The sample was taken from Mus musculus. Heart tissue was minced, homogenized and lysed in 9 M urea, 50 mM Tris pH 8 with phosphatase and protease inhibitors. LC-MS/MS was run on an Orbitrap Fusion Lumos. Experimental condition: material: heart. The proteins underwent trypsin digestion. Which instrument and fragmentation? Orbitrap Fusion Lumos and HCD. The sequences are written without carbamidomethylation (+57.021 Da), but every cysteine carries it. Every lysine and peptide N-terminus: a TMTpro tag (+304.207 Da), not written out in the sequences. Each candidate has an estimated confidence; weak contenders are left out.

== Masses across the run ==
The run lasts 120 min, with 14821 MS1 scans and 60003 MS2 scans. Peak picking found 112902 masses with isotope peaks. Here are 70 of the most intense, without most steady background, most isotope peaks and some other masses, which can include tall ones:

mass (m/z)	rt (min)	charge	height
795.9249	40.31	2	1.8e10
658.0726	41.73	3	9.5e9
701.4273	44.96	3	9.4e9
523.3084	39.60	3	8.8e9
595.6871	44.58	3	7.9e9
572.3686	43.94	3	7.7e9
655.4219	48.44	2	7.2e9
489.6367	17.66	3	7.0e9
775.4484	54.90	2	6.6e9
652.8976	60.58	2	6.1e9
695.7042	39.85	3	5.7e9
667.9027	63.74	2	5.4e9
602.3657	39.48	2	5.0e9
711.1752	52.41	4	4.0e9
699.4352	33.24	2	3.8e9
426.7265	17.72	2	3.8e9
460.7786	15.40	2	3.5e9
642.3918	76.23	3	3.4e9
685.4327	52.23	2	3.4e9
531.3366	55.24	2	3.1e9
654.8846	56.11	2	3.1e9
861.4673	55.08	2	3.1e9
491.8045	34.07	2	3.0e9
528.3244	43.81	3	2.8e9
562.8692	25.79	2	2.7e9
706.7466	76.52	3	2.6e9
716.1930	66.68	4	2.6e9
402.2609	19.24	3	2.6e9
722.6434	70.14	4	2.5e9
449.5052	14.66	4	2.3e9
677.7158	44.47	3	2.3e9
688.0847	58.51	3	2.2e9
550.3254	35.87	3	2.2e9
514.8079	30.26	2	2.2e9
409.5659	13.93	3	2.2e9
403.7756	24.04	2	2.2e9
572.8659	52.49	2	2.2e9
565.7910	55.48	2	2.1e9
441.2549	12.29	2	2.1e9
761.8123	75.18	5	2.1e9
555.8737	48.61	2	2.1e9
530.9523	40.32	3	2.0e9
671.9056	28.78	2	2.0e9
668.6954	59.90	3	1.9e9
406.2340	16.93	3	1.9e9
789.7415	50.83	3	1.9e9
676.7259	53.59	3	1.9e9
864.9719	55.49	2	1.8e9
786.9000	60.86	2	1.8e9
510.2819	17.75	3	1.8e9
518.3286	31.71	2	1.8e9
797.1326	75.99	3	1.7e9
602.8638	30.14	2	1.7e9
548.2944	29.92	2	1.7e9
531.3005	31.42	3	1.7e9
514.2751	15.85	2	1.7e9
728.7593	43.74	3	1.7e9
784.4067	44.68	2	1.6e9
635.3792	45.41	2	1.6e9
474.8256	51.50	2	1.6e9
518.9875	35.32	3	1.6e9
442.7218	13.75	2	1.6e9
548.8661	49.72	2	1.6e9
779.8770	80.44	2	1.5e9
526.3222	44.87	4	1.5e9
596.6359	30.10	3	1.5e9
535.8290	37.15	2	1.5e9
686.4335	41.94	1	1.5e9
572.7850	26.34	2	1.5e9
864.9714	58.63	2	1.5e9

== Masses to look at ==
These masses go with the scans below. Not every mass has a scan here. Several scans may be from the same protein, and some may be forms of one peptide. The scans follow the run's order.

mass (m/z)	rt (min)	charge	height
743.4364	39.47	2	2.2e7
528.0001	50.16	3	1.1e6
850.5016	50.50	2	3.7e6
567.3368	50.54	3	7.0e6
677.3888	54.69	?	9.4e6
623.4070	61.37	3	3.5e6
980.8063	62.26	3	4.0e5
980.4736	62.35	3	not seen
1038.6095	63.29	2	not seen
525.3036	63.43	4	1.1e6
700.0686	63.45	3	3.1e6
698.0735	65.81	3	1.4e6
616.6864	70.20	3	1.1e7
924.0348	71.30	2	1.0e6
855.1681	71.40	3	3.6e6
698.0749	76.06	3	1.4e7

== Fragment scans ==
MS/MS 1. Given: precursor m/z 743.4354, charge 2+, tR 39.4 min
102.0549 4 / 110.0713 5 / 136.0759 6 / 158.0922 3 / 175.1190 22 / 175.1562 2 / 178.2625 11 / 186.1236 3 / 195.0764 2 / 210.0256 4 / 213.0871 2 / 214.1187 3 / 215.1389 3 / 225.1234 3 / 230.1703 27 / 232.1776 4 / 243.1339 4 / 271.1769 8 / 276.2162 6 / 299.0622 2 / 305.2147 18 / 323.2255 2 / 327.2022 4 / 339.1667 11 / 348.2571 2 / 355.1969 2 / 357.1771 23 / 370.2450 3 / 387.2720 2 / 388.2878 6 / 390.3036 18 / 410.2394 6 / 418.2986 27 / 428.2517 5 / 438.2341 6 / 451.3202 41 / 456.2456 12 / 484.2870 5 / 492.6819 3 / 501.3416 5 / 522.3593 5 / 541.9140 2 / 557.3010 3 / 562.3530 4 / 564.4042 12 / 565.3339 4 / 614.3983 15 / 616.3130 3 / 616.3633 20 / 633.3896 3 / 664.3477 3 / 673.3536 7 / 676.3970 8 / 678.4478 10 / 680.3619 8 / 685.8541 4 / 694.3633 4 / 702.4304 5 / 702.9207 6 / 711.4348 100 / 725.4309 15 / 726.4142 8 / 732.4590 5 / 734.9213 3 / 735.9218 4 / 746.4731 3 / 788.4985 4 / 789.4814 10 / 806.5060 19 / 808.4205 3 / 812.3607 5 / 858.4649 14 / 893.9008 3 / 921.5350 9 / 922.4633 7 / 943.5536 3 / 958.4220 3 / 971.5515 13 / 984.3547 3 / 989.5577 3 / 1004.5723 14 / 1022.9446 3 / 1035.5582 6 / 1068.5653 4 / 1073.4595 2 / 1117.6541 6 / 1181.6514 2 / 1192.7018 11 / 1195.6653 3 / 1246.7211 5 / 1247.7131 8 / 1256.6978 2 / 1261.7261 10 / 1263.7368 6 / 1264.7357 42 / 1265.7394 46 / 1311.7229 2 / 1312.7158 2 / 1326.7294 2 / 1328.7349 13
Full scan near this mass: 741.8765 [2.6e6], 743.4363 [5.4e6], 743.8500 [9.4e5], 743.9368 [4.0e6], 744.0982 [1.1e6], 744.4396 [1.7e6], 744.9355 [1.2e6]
Fragment assignments: y1 +K = 451.32, y2 +L = 564.40, y3 +N = 678.45, y4 +Q = 806.51, y5 +D = 921.54, y6 +M[Oxidation] = 1068.57, b1 +L = 418.30, b2 +M[Oxidation] = 565.33, b3 +D = 680.36, b4 +Q = 808.42, b5 +N = 922.46, y4-H2O = 788.50, y4-NH3 = 789.48, y6-CH4SO = 1004.57, b3-CH4SO = 616.36, b5-CH4SO = 858.46, b6-CH4SO = 971.55, a1 = 390.30, prec-CH4SO²⁺ = 711.43, prec-NH3²⁺ = 734.92, tag ion = 305.21
Possible sequences:
1) LM[Oxidation]DQNLK (confidence 0.99)
Protein: Isoform 2 of Tropomyosin alpha-3 chain (Tpm3, P21107-2) (or a close relative)

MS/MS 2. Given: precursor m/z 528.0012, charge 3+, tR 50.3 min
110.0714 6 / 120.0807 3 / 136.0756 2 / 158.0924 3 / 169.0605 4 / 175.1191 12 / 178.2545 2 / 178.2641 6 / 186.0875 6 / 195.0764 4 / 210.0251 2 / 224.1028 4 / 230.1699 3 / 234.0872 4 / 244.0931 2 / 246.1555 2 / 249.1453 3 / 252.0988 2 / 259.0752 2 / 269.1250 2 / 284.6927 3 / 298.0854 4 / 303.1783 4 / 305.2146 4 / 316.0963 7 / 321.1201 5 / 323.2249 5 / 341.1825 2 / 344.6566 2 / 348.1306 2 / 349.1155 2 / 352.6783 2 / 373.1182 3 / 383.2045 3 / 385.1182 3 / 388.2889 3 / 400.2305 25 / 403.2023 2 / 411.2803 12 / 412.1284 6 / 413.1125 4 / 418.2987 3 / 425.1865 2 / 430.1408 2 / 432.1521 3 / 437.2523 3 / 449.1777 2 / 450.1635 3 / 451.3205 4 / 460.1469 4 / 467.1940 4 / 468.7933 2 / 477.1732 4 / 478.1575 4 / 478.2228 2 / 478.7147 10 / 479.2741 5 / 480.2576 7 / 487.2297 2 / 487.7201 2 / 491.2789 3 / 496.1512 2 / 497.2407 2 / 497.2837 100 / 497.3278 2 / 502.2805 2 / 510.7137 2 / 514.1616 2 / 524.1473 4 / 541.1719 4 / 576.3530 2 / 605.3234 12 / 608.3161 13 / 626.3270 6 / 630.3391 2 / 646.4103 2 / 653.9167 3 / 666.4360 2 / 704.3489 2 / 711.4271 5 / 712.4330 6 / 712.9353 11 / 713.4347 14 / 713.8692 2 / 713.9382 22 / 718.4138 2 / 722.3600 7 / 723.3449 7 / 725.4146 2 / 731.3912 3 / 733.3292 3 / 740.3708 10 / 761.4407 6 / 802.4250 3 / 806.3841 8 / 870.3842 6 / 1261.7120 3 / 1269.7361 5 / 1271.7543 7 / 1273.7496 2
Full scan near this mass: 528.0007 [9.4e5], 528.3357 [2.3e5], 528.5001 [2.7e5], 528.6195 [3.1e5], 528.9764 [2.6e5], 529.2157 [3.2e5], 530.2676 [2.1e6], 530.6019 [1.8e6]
Fragment assignments: y1 +R = 175.12, y4²⁺ +LKT = 411.28, y5²⁺ +D = 468.79, b1 +L = 418.30, b3 +VE = 646.41, b4 +D = 761.44, b6²⁺ +LK = 653.92, y1-NH3 = 158.09, tag ion = 305.21
Possible sequences:
1) LVEDLKTR (confidence 0.85)
Protein: Glutamate dehydrogenase 1, mitochondrial (Glud1, P26443) (or a close relative)

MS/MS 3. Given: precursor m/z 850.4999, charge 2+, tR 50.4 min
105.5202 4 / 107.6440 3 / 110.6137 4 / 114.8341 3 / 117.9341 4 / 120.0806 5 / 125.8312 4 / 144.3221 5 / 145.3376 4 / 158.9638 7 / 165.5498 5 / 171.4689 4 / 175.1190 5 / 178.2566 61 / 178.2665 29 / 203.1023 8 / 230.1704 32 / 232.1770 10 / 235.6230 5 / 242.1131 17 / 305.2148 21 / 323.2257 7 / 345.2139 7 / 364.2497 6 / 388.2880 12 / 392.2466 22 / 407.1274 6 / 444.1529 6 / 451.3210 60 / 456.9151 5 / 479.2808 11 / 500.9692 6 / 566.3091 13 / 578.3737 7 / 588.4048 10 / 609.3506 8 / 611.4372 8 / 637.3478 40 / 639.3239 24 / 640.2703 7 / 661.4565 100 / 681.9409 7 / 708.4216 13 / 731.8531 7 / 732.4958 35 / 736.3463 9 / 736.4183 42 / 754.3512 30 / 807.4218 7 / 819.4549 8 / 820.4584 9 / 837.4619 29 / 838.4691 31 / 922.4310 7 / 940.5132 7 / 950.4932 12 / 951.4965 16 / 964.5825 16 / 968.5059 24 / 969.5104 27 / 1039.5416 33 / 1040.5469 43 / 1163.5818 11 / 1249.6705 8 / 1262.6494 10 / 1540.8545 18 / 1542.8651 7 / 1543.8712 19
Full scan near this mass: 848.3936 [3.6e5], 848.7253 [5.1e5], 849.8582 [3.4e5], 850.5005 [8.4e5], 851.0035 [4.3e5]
Fragment assignments: y1 +K = 451.32, y3 +PI = 661.46, y4 +A = 732.50, y6 +TM = 964.58, b1 +S = 392.25, b2 +S = 479.28, b3 +S = 566.31, b4 +A = 637.35, b5 +V = 736.42, b6 +T = 837.46, b7 +M = 968.51, b8 +A = 1039.54, b10 +PI = 1249.67, b6-H2O = 819.45, b7-H2O = 950.49, a1 = 364.25, a4 = 609.35, a5 = 708.42, a7 = 940.51, tag ion = 305.21, b7+i = 969.51, b8+i = 1040.55
Possible sequences:
1) SSSAVTMAPIK (confidence 0.99)
Protein: Peroxiredoxin-5, mitochondrial (Prdx5, P99029)

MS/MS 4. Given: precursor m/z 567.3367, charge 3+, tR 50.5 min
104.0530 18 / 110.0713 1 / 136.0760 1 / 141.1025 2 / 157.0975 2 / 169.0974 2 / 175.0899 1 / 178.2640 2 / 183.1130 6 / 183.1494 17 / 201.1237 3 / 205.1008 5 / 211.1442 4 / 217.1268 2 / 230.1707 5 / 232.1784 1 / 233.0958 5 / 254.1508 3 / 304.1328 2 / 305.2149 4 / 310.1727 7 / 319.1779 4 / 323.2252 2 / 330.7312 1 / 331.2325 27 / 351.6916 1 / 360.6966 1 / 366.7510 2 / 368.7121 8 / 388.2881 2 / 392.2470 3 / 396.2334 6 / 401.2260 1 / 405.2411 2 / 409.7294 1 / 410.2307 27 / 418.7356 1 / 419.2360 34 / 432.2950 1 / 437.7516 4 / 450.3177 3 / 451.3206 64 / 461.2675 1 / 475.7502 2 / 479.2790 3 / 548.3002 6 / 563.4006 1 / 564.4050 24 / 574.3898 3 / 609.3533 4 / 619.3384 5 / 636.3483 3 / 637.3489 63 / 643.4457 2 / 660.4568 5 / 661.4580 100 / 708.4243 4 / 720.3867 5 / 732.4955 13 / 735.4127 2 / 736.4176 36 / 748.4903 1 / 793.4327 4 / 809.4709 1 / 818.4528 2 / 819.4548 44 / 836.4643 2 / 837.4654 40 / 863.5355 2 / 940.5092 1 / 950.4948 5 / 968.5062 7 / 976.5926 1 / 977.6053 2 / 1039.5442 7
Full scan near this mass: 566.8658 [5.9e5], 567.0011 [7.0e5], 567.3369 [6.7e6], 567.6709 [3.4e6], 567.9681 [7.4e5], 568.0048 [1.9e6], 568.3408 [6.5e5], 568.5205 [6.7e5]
Same neutral mass as scan 3, in a different charge state and at about the same time. Shared peaks include that scan's b4, b5, b6, b7, b8, y1, y3 and y4.
Fragment assignments: y1 +K = 451.32, y2 +I = 564.41, y3 +P = 661.46, y3²⁺ = 331.23, y4 +A = 732.50, y4²⁺ = 366.75, y5 +M = 863.54, b1 +S = 392.25, b2 +S = 479.28, b4 +SA = 637.35, b5 +V = 736.42, b6 +T = 837.47, b7 +M = 968.51, b8 +A = 1039.54, y3-H2O = 643.45, b2-H2O = 461.27, b3-H2O = 548.30, b4-H2O = 619.34, b6-H2O = 819.45, b7-H2O = 950.49, a4 = 609.35, a5 = 708.42, a6 = 809.47, a7 = 940.51, int(AP-CO) = 141.10, int(AP) = 169.10, int(VT-H2O) = 183.11, int(PI-CO) = 183.15, int(VT) = 201.12, int(TM-CO) = 205.10, int(PI) = 211.14, int(TM) = 233.10, int(TMA) = 304.13, imm(M) = 104.05, tag ion = 305.21
Possible sequences:
1) SSSAVTMAPIK (confidence 0.99)
Protein: Peroxiredoxin-5, mitochondrial (Prdx5, P99029)

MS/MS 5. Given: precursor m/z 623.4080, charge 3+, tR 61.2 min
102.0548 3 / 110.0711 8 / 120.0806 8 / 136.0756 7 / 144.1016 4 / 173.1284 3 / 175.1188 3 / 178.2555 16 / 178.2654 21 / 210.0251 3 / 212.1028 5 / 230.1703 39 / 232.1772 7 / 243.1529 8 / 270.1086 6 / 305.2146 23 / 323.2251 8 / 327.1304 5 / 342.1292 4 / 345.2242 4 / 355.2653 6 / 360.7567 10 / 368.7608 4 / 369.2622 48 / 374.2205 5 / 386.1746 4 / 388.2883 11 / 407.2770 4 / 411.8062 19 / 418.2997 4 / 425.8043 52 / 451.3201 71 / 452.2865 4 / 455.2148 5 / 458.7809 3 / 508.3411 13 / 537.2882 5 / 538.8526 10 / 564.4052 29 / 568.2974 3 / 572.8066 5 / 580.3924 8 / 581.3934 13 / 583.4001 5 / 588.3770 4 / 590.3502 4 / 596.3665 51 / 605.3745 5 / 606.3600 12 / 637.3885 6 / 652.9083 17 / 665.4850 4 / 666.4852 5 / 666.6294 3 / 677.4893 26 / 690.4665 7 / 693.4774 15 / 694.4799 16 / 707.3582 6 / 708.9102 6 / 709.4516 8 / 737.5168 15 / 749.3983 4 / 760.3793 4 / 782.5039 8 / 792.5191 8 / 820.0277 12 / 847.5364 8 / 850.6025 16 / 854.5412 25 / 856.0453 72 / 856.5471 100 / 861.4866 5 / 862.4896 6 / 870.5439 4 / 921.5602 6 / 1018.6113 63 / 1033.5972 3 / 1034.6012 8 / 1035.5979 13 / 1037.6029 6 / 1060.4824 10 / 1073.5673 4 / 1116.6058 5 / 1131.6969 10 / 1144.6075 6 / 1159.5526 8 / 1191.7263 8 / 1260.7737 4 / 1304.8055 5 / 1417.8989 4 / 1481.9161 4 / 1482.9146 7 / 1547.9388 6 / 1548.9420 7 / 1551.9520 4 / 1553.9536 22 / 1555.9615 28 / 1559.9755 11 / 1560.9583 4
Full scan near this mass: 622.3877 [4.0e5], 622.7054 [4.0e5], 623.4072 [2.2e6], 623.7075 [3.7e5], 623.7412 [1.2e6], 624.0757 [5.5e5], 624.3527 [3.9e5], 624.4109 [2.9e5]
Fragment assignments: y1 +K = 451.32, y2 +L = 564.41, y3 +I = 677.49, y4 +D = 792.52, y5 +E = 921.56, y6 +P = 1018.61, y7 +I = 1131.70, b1 +K = 737.52, b1²⁺ = 369.26, b2 +I = 850.60, b2²⁺ = 425.80, b4²⁺ +PE = 538.85, b5 +D = 1191.73, b5²⁺ = 596.37, b6 +I = 1304.81, b6²⁺ = 652.91, b7 +L = 1417.90, b7²⁺ = 709.45, int(PED) = 342.13, int(IPED) = 455.21, int(PEDIL) = 568.30, imm(E) = 102.05, tag ion = 305.21
Possible sequences:
1) KIPEDILK (confidence 0.99)
Protein: Golgi-resident adenosine 3',5'-bisphosphate 3'-phosphatase (Bpnt2, Q80V26)

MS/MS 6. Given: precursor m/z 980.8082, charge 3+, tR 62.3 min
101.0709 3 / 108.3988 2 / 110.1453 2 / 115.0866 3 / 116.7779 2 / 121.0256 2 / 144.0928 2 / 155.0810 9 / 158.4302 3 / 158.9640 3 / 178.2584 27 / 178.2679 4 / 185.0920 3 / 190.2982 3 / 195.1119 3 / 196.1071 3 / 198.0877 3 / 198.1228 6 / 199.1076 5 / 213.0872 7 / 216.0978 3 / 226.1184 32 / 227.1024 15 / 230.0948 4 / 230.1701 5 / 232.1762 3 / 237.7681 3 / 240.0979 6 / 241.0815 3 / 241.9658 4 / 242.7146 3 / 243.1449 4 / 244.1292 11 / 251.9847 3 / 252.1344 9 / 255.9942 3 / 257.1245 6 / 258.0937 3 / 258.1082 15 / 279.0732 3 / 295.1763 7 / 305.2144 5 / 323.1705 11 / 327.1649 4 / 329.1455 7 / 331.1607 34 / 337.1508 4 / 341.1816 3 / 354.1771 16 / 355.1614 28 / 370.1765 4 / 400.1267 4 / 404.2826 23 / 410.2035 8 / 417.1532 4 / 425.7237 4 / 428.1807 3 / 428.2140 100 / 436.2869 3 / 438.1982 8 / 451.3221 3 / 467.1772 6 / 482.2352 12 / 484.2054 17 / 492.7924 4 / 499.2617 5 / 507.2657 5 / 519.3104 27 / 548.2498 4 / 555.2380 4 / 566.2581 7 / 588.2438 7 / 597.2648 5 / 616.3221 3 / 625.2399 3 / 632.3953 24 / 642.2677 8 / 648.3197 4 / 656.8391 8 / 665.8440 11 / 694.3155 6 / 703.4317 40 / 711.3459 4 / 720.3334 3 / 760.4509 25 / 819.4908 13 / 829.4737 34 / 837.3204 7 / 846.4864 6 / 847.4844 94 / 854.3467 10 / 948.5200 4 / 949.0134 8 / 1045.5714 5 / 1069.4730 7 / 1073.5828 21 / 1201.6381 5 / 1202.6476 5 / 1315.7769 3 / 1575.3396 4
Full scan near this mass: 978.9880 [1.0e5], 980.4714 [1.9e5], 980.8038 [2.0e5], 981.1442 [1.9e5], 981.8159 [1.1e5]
Fragment assignments: y4 = 331.16, y5 +P = 428.21, y6 +C = 588.24, y10 = 1069.47, b1 +V = 404.28, b2 +D = 519.31, b3 +L = 632.40, b4 +A = 703.43, b5 +G = 760.45, b6 +S = 847.48, b8 +PE = 1073.58, b9 +Q = 1201.64, y3-H2O = 216.10, y5-H2O = 410.20, b6-H2O = 829.47, a6 = 819.49, int(PG) = 155.08, int(SP) = 185.09, int(PP) = 195.11, int(PQ-CO) = 198.12, int(PE-CO) = 199.11, int(PD) = 213.09, int(PQ) = 226.12, int(PE) = 227.10, int(EQ-H2O) = 240.10, int(PPG) = 252.13, int(QQ) = 257.12, int(EQ) = 258.11, int(PPGA) = 323.17, int(QEA) = 329.15, int(PEQ-H2O) = 337.15, int(PQQ) = 354.18, int(PEQ) = 355.16, int(QQC) = 417.15, int(PDPQ) = 438.20, int(PQQQ) = 482.24, int(PEQE) = 484.21, int(PEQEA) = 555.24, int(PDPQQ) = 566.26, int(PQQQC) = 642.27, int(PDPQQQ) = 694.32, imm(Q) = 101.07, tag ion = 305.21, b9+i = 1202.65
Possible sequences:
1) VDLAGSPEQEASGLPDPQQQCPPGAS picked at isotope +1 (confidence 0.90)
Protein: G-protein-signaling modulator 1 (Gpsm1, Q6IR34)

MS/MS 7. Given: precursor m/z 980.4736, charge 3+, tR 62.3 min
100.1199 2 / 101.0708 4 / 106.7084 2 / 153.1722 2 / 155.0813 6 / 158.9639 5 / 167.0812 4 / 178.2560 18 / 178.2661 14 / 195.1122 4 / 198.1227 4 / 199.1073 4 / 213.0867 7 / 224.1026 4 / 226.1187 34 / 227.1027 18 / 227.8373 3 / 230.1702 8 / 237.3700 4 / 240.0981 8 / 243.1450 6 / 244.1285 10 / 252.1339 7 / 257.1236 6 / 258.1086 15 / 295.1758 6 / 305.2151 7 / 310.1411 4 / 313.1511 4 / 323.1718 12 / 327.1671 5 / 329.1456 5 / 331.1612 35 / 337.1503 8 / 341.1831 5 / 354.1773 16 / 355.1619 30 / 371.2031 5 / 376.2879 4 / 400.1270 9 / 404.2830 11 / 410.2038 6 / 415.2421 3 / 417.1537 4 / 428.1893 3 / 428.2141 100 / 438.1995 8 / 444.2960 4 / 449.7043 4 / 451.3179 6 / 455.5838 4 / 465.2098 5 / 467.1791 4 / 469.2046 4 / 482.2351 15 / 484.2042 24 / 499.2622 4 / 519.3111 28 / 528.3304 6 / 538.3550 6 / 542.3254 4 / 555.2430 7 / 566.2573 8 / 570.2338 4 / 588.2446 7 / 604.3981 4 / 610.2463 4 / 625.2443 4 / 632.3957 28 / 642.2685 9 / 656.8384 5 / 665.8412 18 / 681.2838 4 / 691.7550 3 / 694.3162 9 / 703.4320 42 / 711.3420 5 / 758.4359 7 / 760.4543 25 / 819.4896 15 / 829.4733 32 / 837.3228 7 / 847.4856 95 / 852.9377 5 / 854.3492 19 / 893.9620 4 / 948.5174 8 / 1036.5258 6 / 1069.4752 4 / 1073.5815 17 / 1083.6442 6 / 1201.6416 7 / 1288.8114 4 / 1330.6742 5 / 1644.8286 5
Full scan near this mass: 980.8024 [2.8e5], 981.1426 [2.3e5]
Fragment assignments: y4 = 331.16, y5 +P = 428.21, y6 +C = 588.24, y10 = 1069.48, b1 +V = 404.28, b2 +D = 519.31, b3 +L = 632.40, b4 +A = 703.43, b5 +G = 760.45, b6 +S = 847.49, b8 +PE = 1073.58, b9 +Q = 1201.64, b10 +E = 1330.67, y4-H2O = 313.15, y5-H2O = 410.20, y6-H2O = 570.23, b6-H2O = 829.47, a1 = 376.29, a3 = 604.40, a6 = 819.49, int(PG) = 155.08, int(PP) = 195.11, int(PQ-CO) = 198.12, int(PE-CO) = 199.11, int(PD) = 213.09, int(PQ) = 226.12, int(PE) = 227.10, int(EQ-H2O) = 240.10, int(PPG) = 252.13, int(QQ) = 257.12, int(EQ) = 258.11, int(PDP) = 310.14, int(PPGA) = 323.17, int(QEA) = 329.15, int(PEQ-H2O) = 337.15, int(PQQ) = 354.18, int(PEQ) = 355.16, int(QQC) = 417.15, int(PDPQ) = 438.20, int(DPQQ) = 469.20, int(PQQQ) = 482.24, int(PEQE) = 484.20, int(PEQEA) = 555.24, int(PDPQQ) = 566.26, int(PQQQC) = 642.27, int(PDPQQQ) = 694.32, imm(Q) = 101.07, tag ion = 305.22
Possible sequences:
1) VDLAGSPEQEASGLPDPQQQCPPGAS (confidence 0.99)
Protein: G-protein-signaling modulator 1 (Gpsm1, Q6IR34)

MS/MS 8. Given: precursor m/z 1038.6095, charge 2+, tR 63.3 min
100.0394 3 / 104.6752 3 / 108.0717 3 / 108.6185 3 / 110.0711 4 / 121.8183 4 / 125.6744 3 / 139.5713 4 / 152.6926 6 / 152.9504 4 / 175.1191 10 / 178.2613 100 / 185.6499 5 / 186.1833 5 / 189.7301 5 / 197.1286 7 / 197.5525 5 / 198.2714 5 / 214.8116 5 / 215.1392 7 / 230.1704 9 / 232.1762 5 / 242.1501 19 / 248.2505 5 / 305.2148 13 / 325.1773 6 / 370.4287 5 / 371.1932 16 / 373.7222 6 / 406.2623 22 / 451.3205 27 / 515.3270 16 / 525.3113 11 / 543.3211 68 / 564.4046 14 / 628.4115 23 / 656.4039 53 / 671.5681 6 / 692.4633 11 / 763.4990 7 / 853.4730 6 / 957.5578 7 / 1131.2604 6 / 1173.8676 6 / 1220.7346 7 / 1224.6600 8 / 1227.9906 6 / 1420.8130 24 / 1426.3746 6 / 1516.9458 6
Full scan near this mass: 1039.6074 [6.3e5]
Fragment assignments: y1 +K = 451.32, y2 +L = 564.40, y4 +GA = 692.46, y5 +A = 763.50, y11 = 1420.81, b1 +T = 406.26, b2 +H = 543.32, b3 +L = 656.40, b2-H2O = 525.31, a2 = 515.33, a3 = 628.41, int(GAL) = 242.15, imm(H) = 110.07, tag ion = 305.21
Possible sequences:
1) THLPGFVEQAGALK (confidence 0.99)
Protein: Peroxiredoxin-5, mitochondrial (Prdx5, P99029)

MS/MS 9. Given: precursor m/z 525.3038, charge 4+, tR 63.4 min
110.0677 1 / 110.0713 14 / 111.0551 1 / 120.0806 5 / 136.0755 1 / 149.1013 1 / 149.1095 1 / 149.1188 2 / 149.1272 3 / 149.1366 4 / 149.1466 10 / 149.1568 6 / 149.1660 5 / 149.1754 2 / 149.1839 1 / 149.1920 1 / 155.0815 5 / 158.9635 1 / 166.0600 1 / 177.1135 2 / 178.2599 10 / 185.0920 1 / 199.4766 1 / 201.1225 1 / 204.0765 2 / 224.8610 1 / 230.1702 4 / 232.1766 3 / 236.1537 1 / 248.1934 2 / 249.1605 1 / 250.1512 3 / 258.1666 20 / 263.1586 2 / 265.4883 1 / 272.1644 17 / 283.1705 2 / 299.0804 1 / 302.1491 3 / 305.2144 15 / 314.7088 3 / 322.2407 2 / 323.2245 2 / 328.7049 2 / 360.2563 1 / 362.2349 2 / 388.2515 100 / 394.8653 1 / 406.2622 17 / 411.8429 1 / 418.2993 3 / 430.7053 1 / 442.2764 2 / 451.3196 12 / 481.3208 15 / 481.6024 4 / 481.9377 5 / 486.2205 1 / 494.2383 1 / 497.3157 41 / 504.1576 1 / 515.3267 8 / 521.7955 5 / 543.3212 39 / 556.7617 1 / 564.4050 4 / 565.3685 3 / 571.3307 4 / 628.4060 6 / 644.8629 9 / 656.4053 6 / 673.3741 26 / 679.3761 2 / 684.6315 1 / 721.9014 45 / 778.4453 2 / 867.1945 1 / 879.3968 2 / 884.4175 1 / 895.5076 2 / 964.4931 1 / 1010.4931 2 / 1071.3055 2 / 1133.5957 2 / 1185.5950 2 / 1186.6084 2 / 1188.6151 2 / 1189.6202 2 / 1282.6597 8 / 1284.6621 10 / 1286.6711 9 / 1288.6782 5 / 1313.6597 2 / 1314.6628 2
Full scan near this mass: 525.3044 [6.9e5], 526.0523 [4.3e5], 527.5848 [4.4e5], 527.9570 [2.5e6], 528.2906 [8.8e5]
Compared with scan 8, this peptide measures about 21.98 Da heavier. The peaks in common include scan 8's b1, b2, b3, y1 and y2.
Fragment assignments: y1 +K = 451.32, y2 +L = 564.41, y7²⁺ = 521.80, y8²⁺ +V = 571.33, y9²⁺ +F = 644.86, y10²⁺ +G = 673.37, y11²⁺ +P = 721.90, y12²⁺ +L = 778.45, b1 +T = 406.26, b2 +H = 543.32, b2²⁺ = 272.16, b3 +L = 656.41, b3²⁺ = 328.70, b2-H2O²⁺ = 263.16, b8-H2O = 1189.62, a2 = 515.33, a3 = 628.41, int(PGF) = 302.15, imm(H) = 110.07, imm(F) = 120.08, tag ion = 305.21
Possible sequences:
1) THLPGFVEQAGALK plus a sodium ion in place of a proton (+21.982 Da), site not determined (confidence 0.90)
Protein: Peroxiredoxin-5, mitochondrial (Prdx5, P99029)

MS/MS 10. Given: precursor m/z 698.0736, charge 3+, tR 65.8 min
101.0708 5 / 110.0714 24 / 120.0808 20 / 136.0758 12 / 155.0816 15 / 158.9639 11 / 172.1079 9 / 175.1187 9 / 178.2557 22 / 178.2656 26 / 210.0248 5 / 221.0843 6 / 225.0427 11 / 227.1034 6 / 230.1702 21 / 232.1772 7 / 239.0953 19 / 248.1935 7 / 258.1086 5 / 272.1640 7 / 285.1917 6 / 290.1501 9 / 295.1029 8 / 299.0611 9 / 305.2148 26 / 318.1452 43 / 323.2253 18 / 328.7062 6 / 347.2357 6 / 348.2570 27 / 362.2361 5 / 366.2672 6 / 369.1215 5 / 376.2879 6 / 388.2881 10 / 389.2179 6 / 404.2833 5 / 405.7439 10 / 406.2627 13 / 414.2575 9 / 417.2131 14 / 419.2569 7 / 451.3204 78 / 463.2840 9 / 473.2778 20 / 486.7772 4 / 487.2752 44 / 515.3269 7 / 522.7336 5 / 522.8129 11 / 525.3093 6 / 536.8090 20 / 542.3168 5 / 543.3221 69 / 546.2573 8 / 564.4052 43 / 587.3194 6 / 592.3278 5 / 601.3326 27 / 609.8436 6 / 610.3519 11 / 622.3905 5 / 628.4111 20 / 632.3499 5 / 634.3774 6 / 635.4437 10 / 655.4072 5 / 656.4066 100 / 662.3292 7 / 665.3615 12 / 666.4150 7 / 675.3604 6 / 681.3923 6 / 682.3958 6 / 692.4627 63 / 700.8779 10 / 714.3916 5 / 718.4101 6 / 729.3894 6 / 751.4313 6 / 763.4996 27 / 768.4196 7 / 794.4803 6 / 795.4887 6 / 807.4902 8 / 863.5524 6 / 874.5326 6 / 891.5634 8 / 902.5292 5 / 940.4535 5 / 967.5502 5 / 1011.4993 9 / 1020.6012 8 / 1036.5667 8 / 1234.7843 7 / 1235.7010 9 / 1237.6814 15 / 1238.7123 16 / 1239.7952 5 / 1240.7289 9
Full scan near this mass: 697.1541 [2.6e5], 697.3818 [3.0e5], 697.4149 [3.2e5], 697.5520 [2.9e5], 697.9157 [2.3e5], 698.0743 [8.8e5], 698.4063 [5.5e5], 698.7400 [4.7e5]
Relative to scan 8, this peptide measures about 15.99 Da heavier. Shared peaks include that scan's b1, b2, b3, y1, y2, y4 and y5.
Fragment assignments: y1 +K = 451.32, y2 +L = 564.41, y3 +A = 635.44, y4 +G = 692.46, y5 +A = 763.50, y6 +Q = 891.56, y7 +E = 1020.60, b1 +T = 406.26, b2 +H = 543.32, b2²⁺ = 272.16, b3 +L = 656.41, b3²⁺ = 328.71, b6²⁺ +P[Oxidation]GF = 487.28, b7²⁺ +V = 536.81, b8²⁺ +E = 601.33, b9²⁺ +Q = 665.36, b10²⁺ +A = 700.88, b11²⁺ +G = 729.39, y6-NH3 = 874.53, b2-H2O = 525.31, b8-H2O²⁺ = 592.33, a2 = 515.33, a3 = 628.41, int(EQ) = 258.11, int(P[Oxidation]GF) = 318.15, int(P[Oxidation]GFV) = 417.21, int(P[Oxidation]GFVE) = 546.26, imm(Q) = 101.07, imm(H) = 110.07, imm(F) = 120.08, tag ion = 305.21
Possible sequences:
1) THLP[Oxidation]GFVEQAGALK (confidence 0.60)
Protein: Peroxiredoxin-5, mitochondrial (Prdx5, P99029), if the peptide is right

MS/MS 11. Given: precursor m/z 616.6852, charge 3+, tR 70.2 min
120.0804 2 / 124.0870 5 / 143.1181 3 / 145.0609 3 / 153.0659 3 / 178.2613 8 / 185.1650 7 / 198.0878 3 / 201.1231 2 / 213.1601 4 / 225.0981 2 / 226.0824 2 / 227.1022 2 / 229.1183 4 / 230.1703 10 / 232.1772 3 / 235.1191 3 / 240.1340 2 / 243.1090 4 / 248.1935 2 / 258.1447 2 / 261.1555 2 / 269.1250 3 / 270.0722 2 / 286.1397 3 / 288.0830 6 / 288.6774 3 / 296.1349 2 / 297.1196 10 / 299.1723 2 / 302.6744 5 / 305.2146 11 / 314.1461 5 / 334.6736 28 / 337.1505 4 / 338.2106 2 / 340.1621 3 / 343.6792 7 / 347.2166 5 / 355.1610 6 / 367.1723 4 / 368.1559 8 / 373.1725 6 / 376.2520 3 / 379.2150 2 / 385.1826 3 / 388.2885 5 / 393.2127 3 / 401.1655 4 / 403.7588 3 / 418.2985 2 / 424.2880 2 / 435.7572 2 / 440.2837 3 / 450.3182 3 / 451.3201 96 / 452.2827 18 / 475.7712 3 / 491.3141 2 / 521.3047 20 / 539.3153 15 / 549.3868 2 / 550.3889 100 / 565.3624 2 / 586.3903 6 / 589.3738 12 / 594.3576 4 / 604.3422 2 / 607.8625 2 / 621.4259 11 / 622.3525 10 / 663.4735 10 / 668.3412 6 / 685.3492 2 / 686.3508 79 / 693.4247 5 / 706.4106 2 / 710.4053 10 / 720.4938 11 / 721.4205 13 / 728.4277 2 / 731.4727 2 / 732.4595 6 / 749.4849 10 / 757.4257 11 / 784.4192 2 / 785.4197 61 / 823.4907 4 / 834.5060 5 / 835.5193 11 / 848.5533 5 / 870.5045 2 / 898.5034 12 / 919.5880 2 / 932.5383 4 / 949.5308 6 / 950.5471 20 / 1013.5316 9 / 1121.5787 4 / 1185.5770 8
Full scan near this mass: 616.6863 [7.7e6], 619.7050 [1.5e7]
Fragment assignments: y1 +K = 451.32, y2 +V = 550.39, y3 +I = 663.47, y4 +G = 720.49, y5 +N[Deamidated] = 835.52, y6 +D = 950.55, b1 +F = 452.28, b2 +S = 539.32, b3 +M[Oxidation] = 686.35, b4 +V = 785.42, b5 +I = 898.50, b6 +D = 1013.53, b8 +N[Deamidated]G = 1185.58, y6-H2O = 932.54, b2-H2O = 521.30, b3-CH4SO = 622.35, b3-H2O = 668.34, b4-CH4SO = 721.42, b5-CH4SO = 834.51, b6-CH4SO = 949.53, b8-CH4SO = 1121.58, a1 = 424.29, a4 = 757.43, a5 = 870.50, int(VI-CO) = 185.17, int(ID-CO) = 201.12, int(VI) = 213.16, int(ID) = 229.12, int(N[Deamidated]GI) = 286.14, int(DN[Deamidated]G) = 288.08, int(IDN[Deamidated]G) = 401.17, imm(F) = 120.08, tag ion = 305.21
Possible sequences:
1) FSM[Oxidation]VIDN[Deamidated]GIVK (confidence 0.99)
Protein: Peroxiredoxin-5, mitochondrial (Prdx5, P99029)

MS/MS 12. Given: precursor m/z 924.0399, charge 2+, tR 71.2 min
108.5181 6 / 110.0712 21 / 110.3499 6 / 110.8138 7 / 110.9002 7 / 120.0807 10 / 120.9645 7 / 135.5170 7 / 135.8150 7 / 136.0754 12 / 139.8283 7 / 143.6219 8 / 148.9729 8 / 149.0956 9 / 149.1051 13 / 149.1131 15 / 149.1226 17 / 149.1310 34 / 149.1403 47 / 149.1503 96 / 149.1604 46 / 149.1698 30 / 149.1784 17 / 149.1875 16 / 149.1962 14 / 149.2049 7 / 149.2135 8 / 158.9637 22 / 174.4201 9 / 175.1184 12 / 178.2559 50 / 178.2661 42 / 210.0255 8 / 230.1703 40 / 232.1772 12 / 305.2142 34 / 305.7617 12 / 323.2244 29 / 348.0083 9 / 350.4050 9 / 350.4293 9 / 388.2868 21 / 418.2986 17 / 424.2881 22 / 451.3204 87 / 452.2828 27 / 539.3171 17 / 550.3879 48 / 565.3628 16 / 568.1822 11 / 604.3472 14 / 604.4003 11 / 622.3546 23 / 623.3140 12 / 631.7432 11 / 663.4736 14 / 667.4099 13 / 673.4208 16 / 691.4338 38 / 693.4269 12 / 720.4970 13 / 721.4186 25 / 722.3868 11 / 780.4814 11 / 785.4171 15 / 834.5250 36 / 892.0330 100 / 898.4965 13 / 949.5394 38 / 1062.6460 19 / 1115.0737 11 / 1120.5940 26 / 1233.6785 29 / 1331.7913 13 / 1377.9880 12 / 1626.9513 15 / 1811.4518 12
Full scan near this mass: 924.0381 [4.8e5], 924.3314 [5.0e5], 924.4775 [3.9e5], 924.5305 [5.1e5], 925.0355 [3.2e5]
Compared with scan 11, the neutral mass is about 0.97 Da lighter. The peaks in common include that scan's b1, b2, b4, b5, y1, y2, y3 and y4.
Fragment assignments: y1 +K = 451.32, y2 +V = 550.39, y3 +I = 663.47, y4 +G = 720.50, y7 +IDN = 1062.65, b1 +F = 452.28, b2 +S = 539.32, b4 +M[Oxidation]V = 785.42, b5 +I = 898.50, y10-CH4SO = 1331.79, b3-CH4SO = 622.35, b4-CH4SO = 721.42, b8-CH4SO = 1120.59, b9-CH4SO = 1233.68, a1 = 424.29, prec-CH4SO²⁺ = 892.03, imm(F) = 120.08, tag ion = 305.21
Possible sequences:
1) FSM[Oxidation]VIDNGIVK (confidence 0.90)
Protein: Peroxiredoxin-5, mitochondrial (Prdx5, P99029)

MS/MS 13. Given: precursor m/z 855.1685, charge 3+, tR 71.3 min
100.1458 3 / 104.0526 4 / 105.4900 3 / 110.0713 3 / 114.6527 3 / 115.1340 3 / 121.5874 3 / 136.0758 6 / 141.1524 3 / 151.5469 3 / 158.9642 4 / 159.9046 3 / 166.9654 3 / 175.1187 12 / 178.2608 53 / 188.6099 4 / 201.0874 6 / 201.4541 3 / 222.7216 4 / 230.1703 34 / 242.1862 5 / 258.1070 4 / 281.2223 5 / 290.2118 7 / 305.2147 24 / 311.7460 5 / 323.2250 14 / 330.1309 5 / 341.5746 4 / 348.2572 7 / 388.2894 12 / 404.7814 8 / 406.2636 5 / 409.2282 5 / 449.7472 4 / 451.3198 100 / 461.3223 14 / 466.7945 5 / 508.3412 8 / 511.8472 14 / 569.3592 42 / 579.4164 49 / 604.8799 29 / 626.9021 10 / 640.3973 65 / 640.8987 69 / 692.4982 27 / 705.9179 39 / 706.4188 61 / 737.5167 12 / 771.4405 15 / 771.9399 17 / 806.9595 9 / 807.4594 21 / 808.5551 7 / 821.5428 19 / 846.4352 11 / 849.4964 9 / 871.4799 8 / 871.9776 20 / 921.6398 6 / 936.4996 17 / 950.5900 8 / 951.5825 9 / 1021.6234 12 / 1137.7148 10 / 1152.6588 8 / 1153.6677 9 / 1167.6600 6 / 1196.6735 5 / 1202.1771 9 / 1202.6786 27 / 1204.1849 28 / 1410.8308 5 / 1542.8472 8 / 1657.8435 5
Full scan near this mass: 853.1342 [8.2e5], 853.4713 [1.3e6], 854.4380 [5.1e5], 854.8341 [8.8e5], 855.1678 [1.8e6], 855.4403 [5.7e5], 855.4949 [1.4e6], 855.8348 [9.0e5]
Fragment assignments: none made
Possible sequences: no peptide assigned

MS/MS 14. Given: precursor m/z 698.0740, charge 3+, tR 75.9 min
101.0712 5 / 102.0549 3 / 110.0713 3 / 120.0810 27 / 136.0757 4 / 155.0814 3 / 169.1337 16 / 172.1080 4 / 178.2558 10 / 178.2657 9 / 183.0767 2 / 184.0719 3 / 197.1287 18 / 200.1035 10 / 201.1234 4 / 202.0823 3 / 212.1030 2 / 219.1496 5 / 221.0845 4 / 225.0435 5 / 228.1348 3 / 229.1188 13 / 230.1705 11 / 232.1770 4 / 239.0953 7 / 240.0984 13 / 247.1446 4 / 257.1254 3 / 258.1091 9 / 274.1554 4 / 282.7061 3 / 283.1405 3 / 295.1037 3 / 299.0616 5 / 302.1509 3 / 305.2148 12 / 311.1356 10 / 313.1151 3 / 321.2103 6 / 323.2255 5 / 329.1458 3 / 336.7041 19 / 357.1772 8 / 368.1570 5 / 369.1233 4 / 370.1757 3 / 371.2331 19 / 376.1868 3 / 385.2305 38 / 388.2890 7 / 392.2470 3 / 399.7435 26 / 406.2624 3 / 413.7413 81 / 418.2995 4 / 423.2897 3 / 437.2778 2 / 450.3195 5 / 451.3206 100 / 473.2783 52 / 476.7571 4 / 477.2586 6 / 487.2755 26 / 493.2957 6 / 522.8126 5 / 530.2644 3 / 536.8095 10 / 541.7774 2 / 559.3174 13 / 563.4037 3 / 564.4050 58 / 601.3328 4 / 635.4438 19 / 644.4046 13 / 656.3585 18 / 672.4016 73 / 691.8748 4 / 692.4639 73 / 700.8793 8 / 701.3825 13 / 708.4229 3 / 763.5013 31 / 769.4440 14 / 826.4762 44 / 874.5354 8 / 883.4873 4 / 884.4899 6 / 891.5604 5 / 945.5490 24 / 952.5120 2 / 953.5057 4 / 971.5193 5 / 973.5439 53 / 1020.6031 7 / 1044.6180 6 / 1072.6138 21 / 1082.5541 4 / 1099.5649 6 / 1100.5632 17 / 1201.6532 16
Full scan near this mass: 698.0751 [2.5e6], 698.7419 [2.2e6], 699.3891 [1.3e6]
Against scan 8, the neutral mass is about 16.00 Da heavier. Shared peaks include that scan's b1, y1, y2, y4 and y5. Moved by the same mass: that scan's b2 to 559.32, b3 to 672.40.
Fragment assignments: y1 +K = 451.32, y2 +L = 564.41, y2²⁺ = 282.71, y3 +A = 635.44, y4 +G = 692.46, y5 +A = 763.50, y6 +Q = 891.56, y7 +E = 1020.60, b1 +T = 406.26, b2 +H[Oxidation] = 559.32, b3 +L = 672.40, b3²⁺ = 336.70, b4²⁺ +P = 385.23, b5 +G = 826.48, b5²⁺ = 413.74, b6 +F = 973.54, b6²⁺ = 487.28, b7 +V = 1072.61, b7²⁺ = 536.81, b8 +E = 1201.65, b8²⁺ = 601.33, b10²⁺ +QA = 700.88, y6-NH3 = 874.54, b9-H2O²⁺ = 656.36, b10-H2O²⁺ = 691.87, a3 = 644.40, a6 = 945.55, a7 = 1044.62, int(PG) = 155.08, int(QA-CO) = 172.11, int(QA) = 200.10, int(VE-CO) = 201.12, int(FV-CO) = 219.15, int(VE) = 229.12, int(EQ-H2O) = 240.10, int(FV) = 247.14, int(QAG) = 257.13, int(EQ) = 258.11, int(PGF) = 302.15, int(EQA-H2O) = 311.14, int(EQA) = 329.15, int(VEQ) = 357.18, int(FVE) = 376.19, int(PGFVE) = 530.26, imm(Q) = 101.07, imm(E) = 102.05, imm(H) = 110.07, imm(F) = 120.08, tag ion = 305.21, b10²⁺+i = 701.38
Possible sequences:
1) TH[Oxidation]LPGFVEQAGALK (confidence 0.90)
Protein: Peroxiredoxin-5, mitochondrial (Prdx5, P99029)

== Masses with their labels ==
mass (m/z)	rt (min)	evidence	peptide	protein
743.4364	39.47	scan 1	LM[Oxidation]DQNLK	Tpm3 (or a close relative)
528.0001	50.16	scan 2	LVEDLKTR	Glud1 (or a close relative)
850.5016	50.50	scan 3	SSSAVTMAPIK	Prdx5
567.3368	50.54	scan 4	SSSAVTMAPIK	Prdx5
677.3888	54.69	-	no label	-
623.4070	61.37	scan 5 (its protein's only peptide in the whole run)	KIPEDILK	Bpnt2 (rests on one peptide)
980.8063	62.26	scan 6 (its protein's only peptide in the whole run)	VDLAGSPEQEASGLPDPQQQCPPGAS picked at isotope +1	Gpsm1 (rests on one peptide)
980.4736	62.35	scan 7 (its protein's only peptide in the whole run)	VDLAGSPEQEASGLPDPQQQCPPGAS	Gpsm1 (rests on one peptide)
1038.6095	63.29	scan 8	THLPGFVEQAGALK	Prdx5
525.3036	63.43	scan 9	THLPGFVEQAGALK plus a sodium ion in place of a proton (+21.982 Da), site not determined	Prdx5
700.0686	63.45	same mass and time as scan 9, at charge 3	THLPGFVEQAGALK with a sodium ion in place of a proton (+21.982 Da); the site is not settled	Prdx5
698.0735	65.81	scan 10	THLP[Oxidation]GFVEQAGALK (uncertain)	Prdx5, if the peptide is right
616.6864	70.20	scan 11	FSM[Oxidation]VIDN[Deamidated]GIVK	Prdx5
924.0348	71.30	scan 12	FSM[Oxidation]VIDNGIVK	Prdx5
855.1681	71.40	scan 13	no label	-
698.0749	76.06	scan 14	TH[Oxidation]LPGFVEQAGALK	Prdx5

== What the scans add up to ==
- Scans 3, 4, 8, 9, 11, 12 and 14: 3 peptides of Peroxiredoxin-5, mitochondrial (Prdx5, P99029). These scans cover residues 43-53, 99-112 and 177-187 of its 210 residues. Scan 10 may belong here too.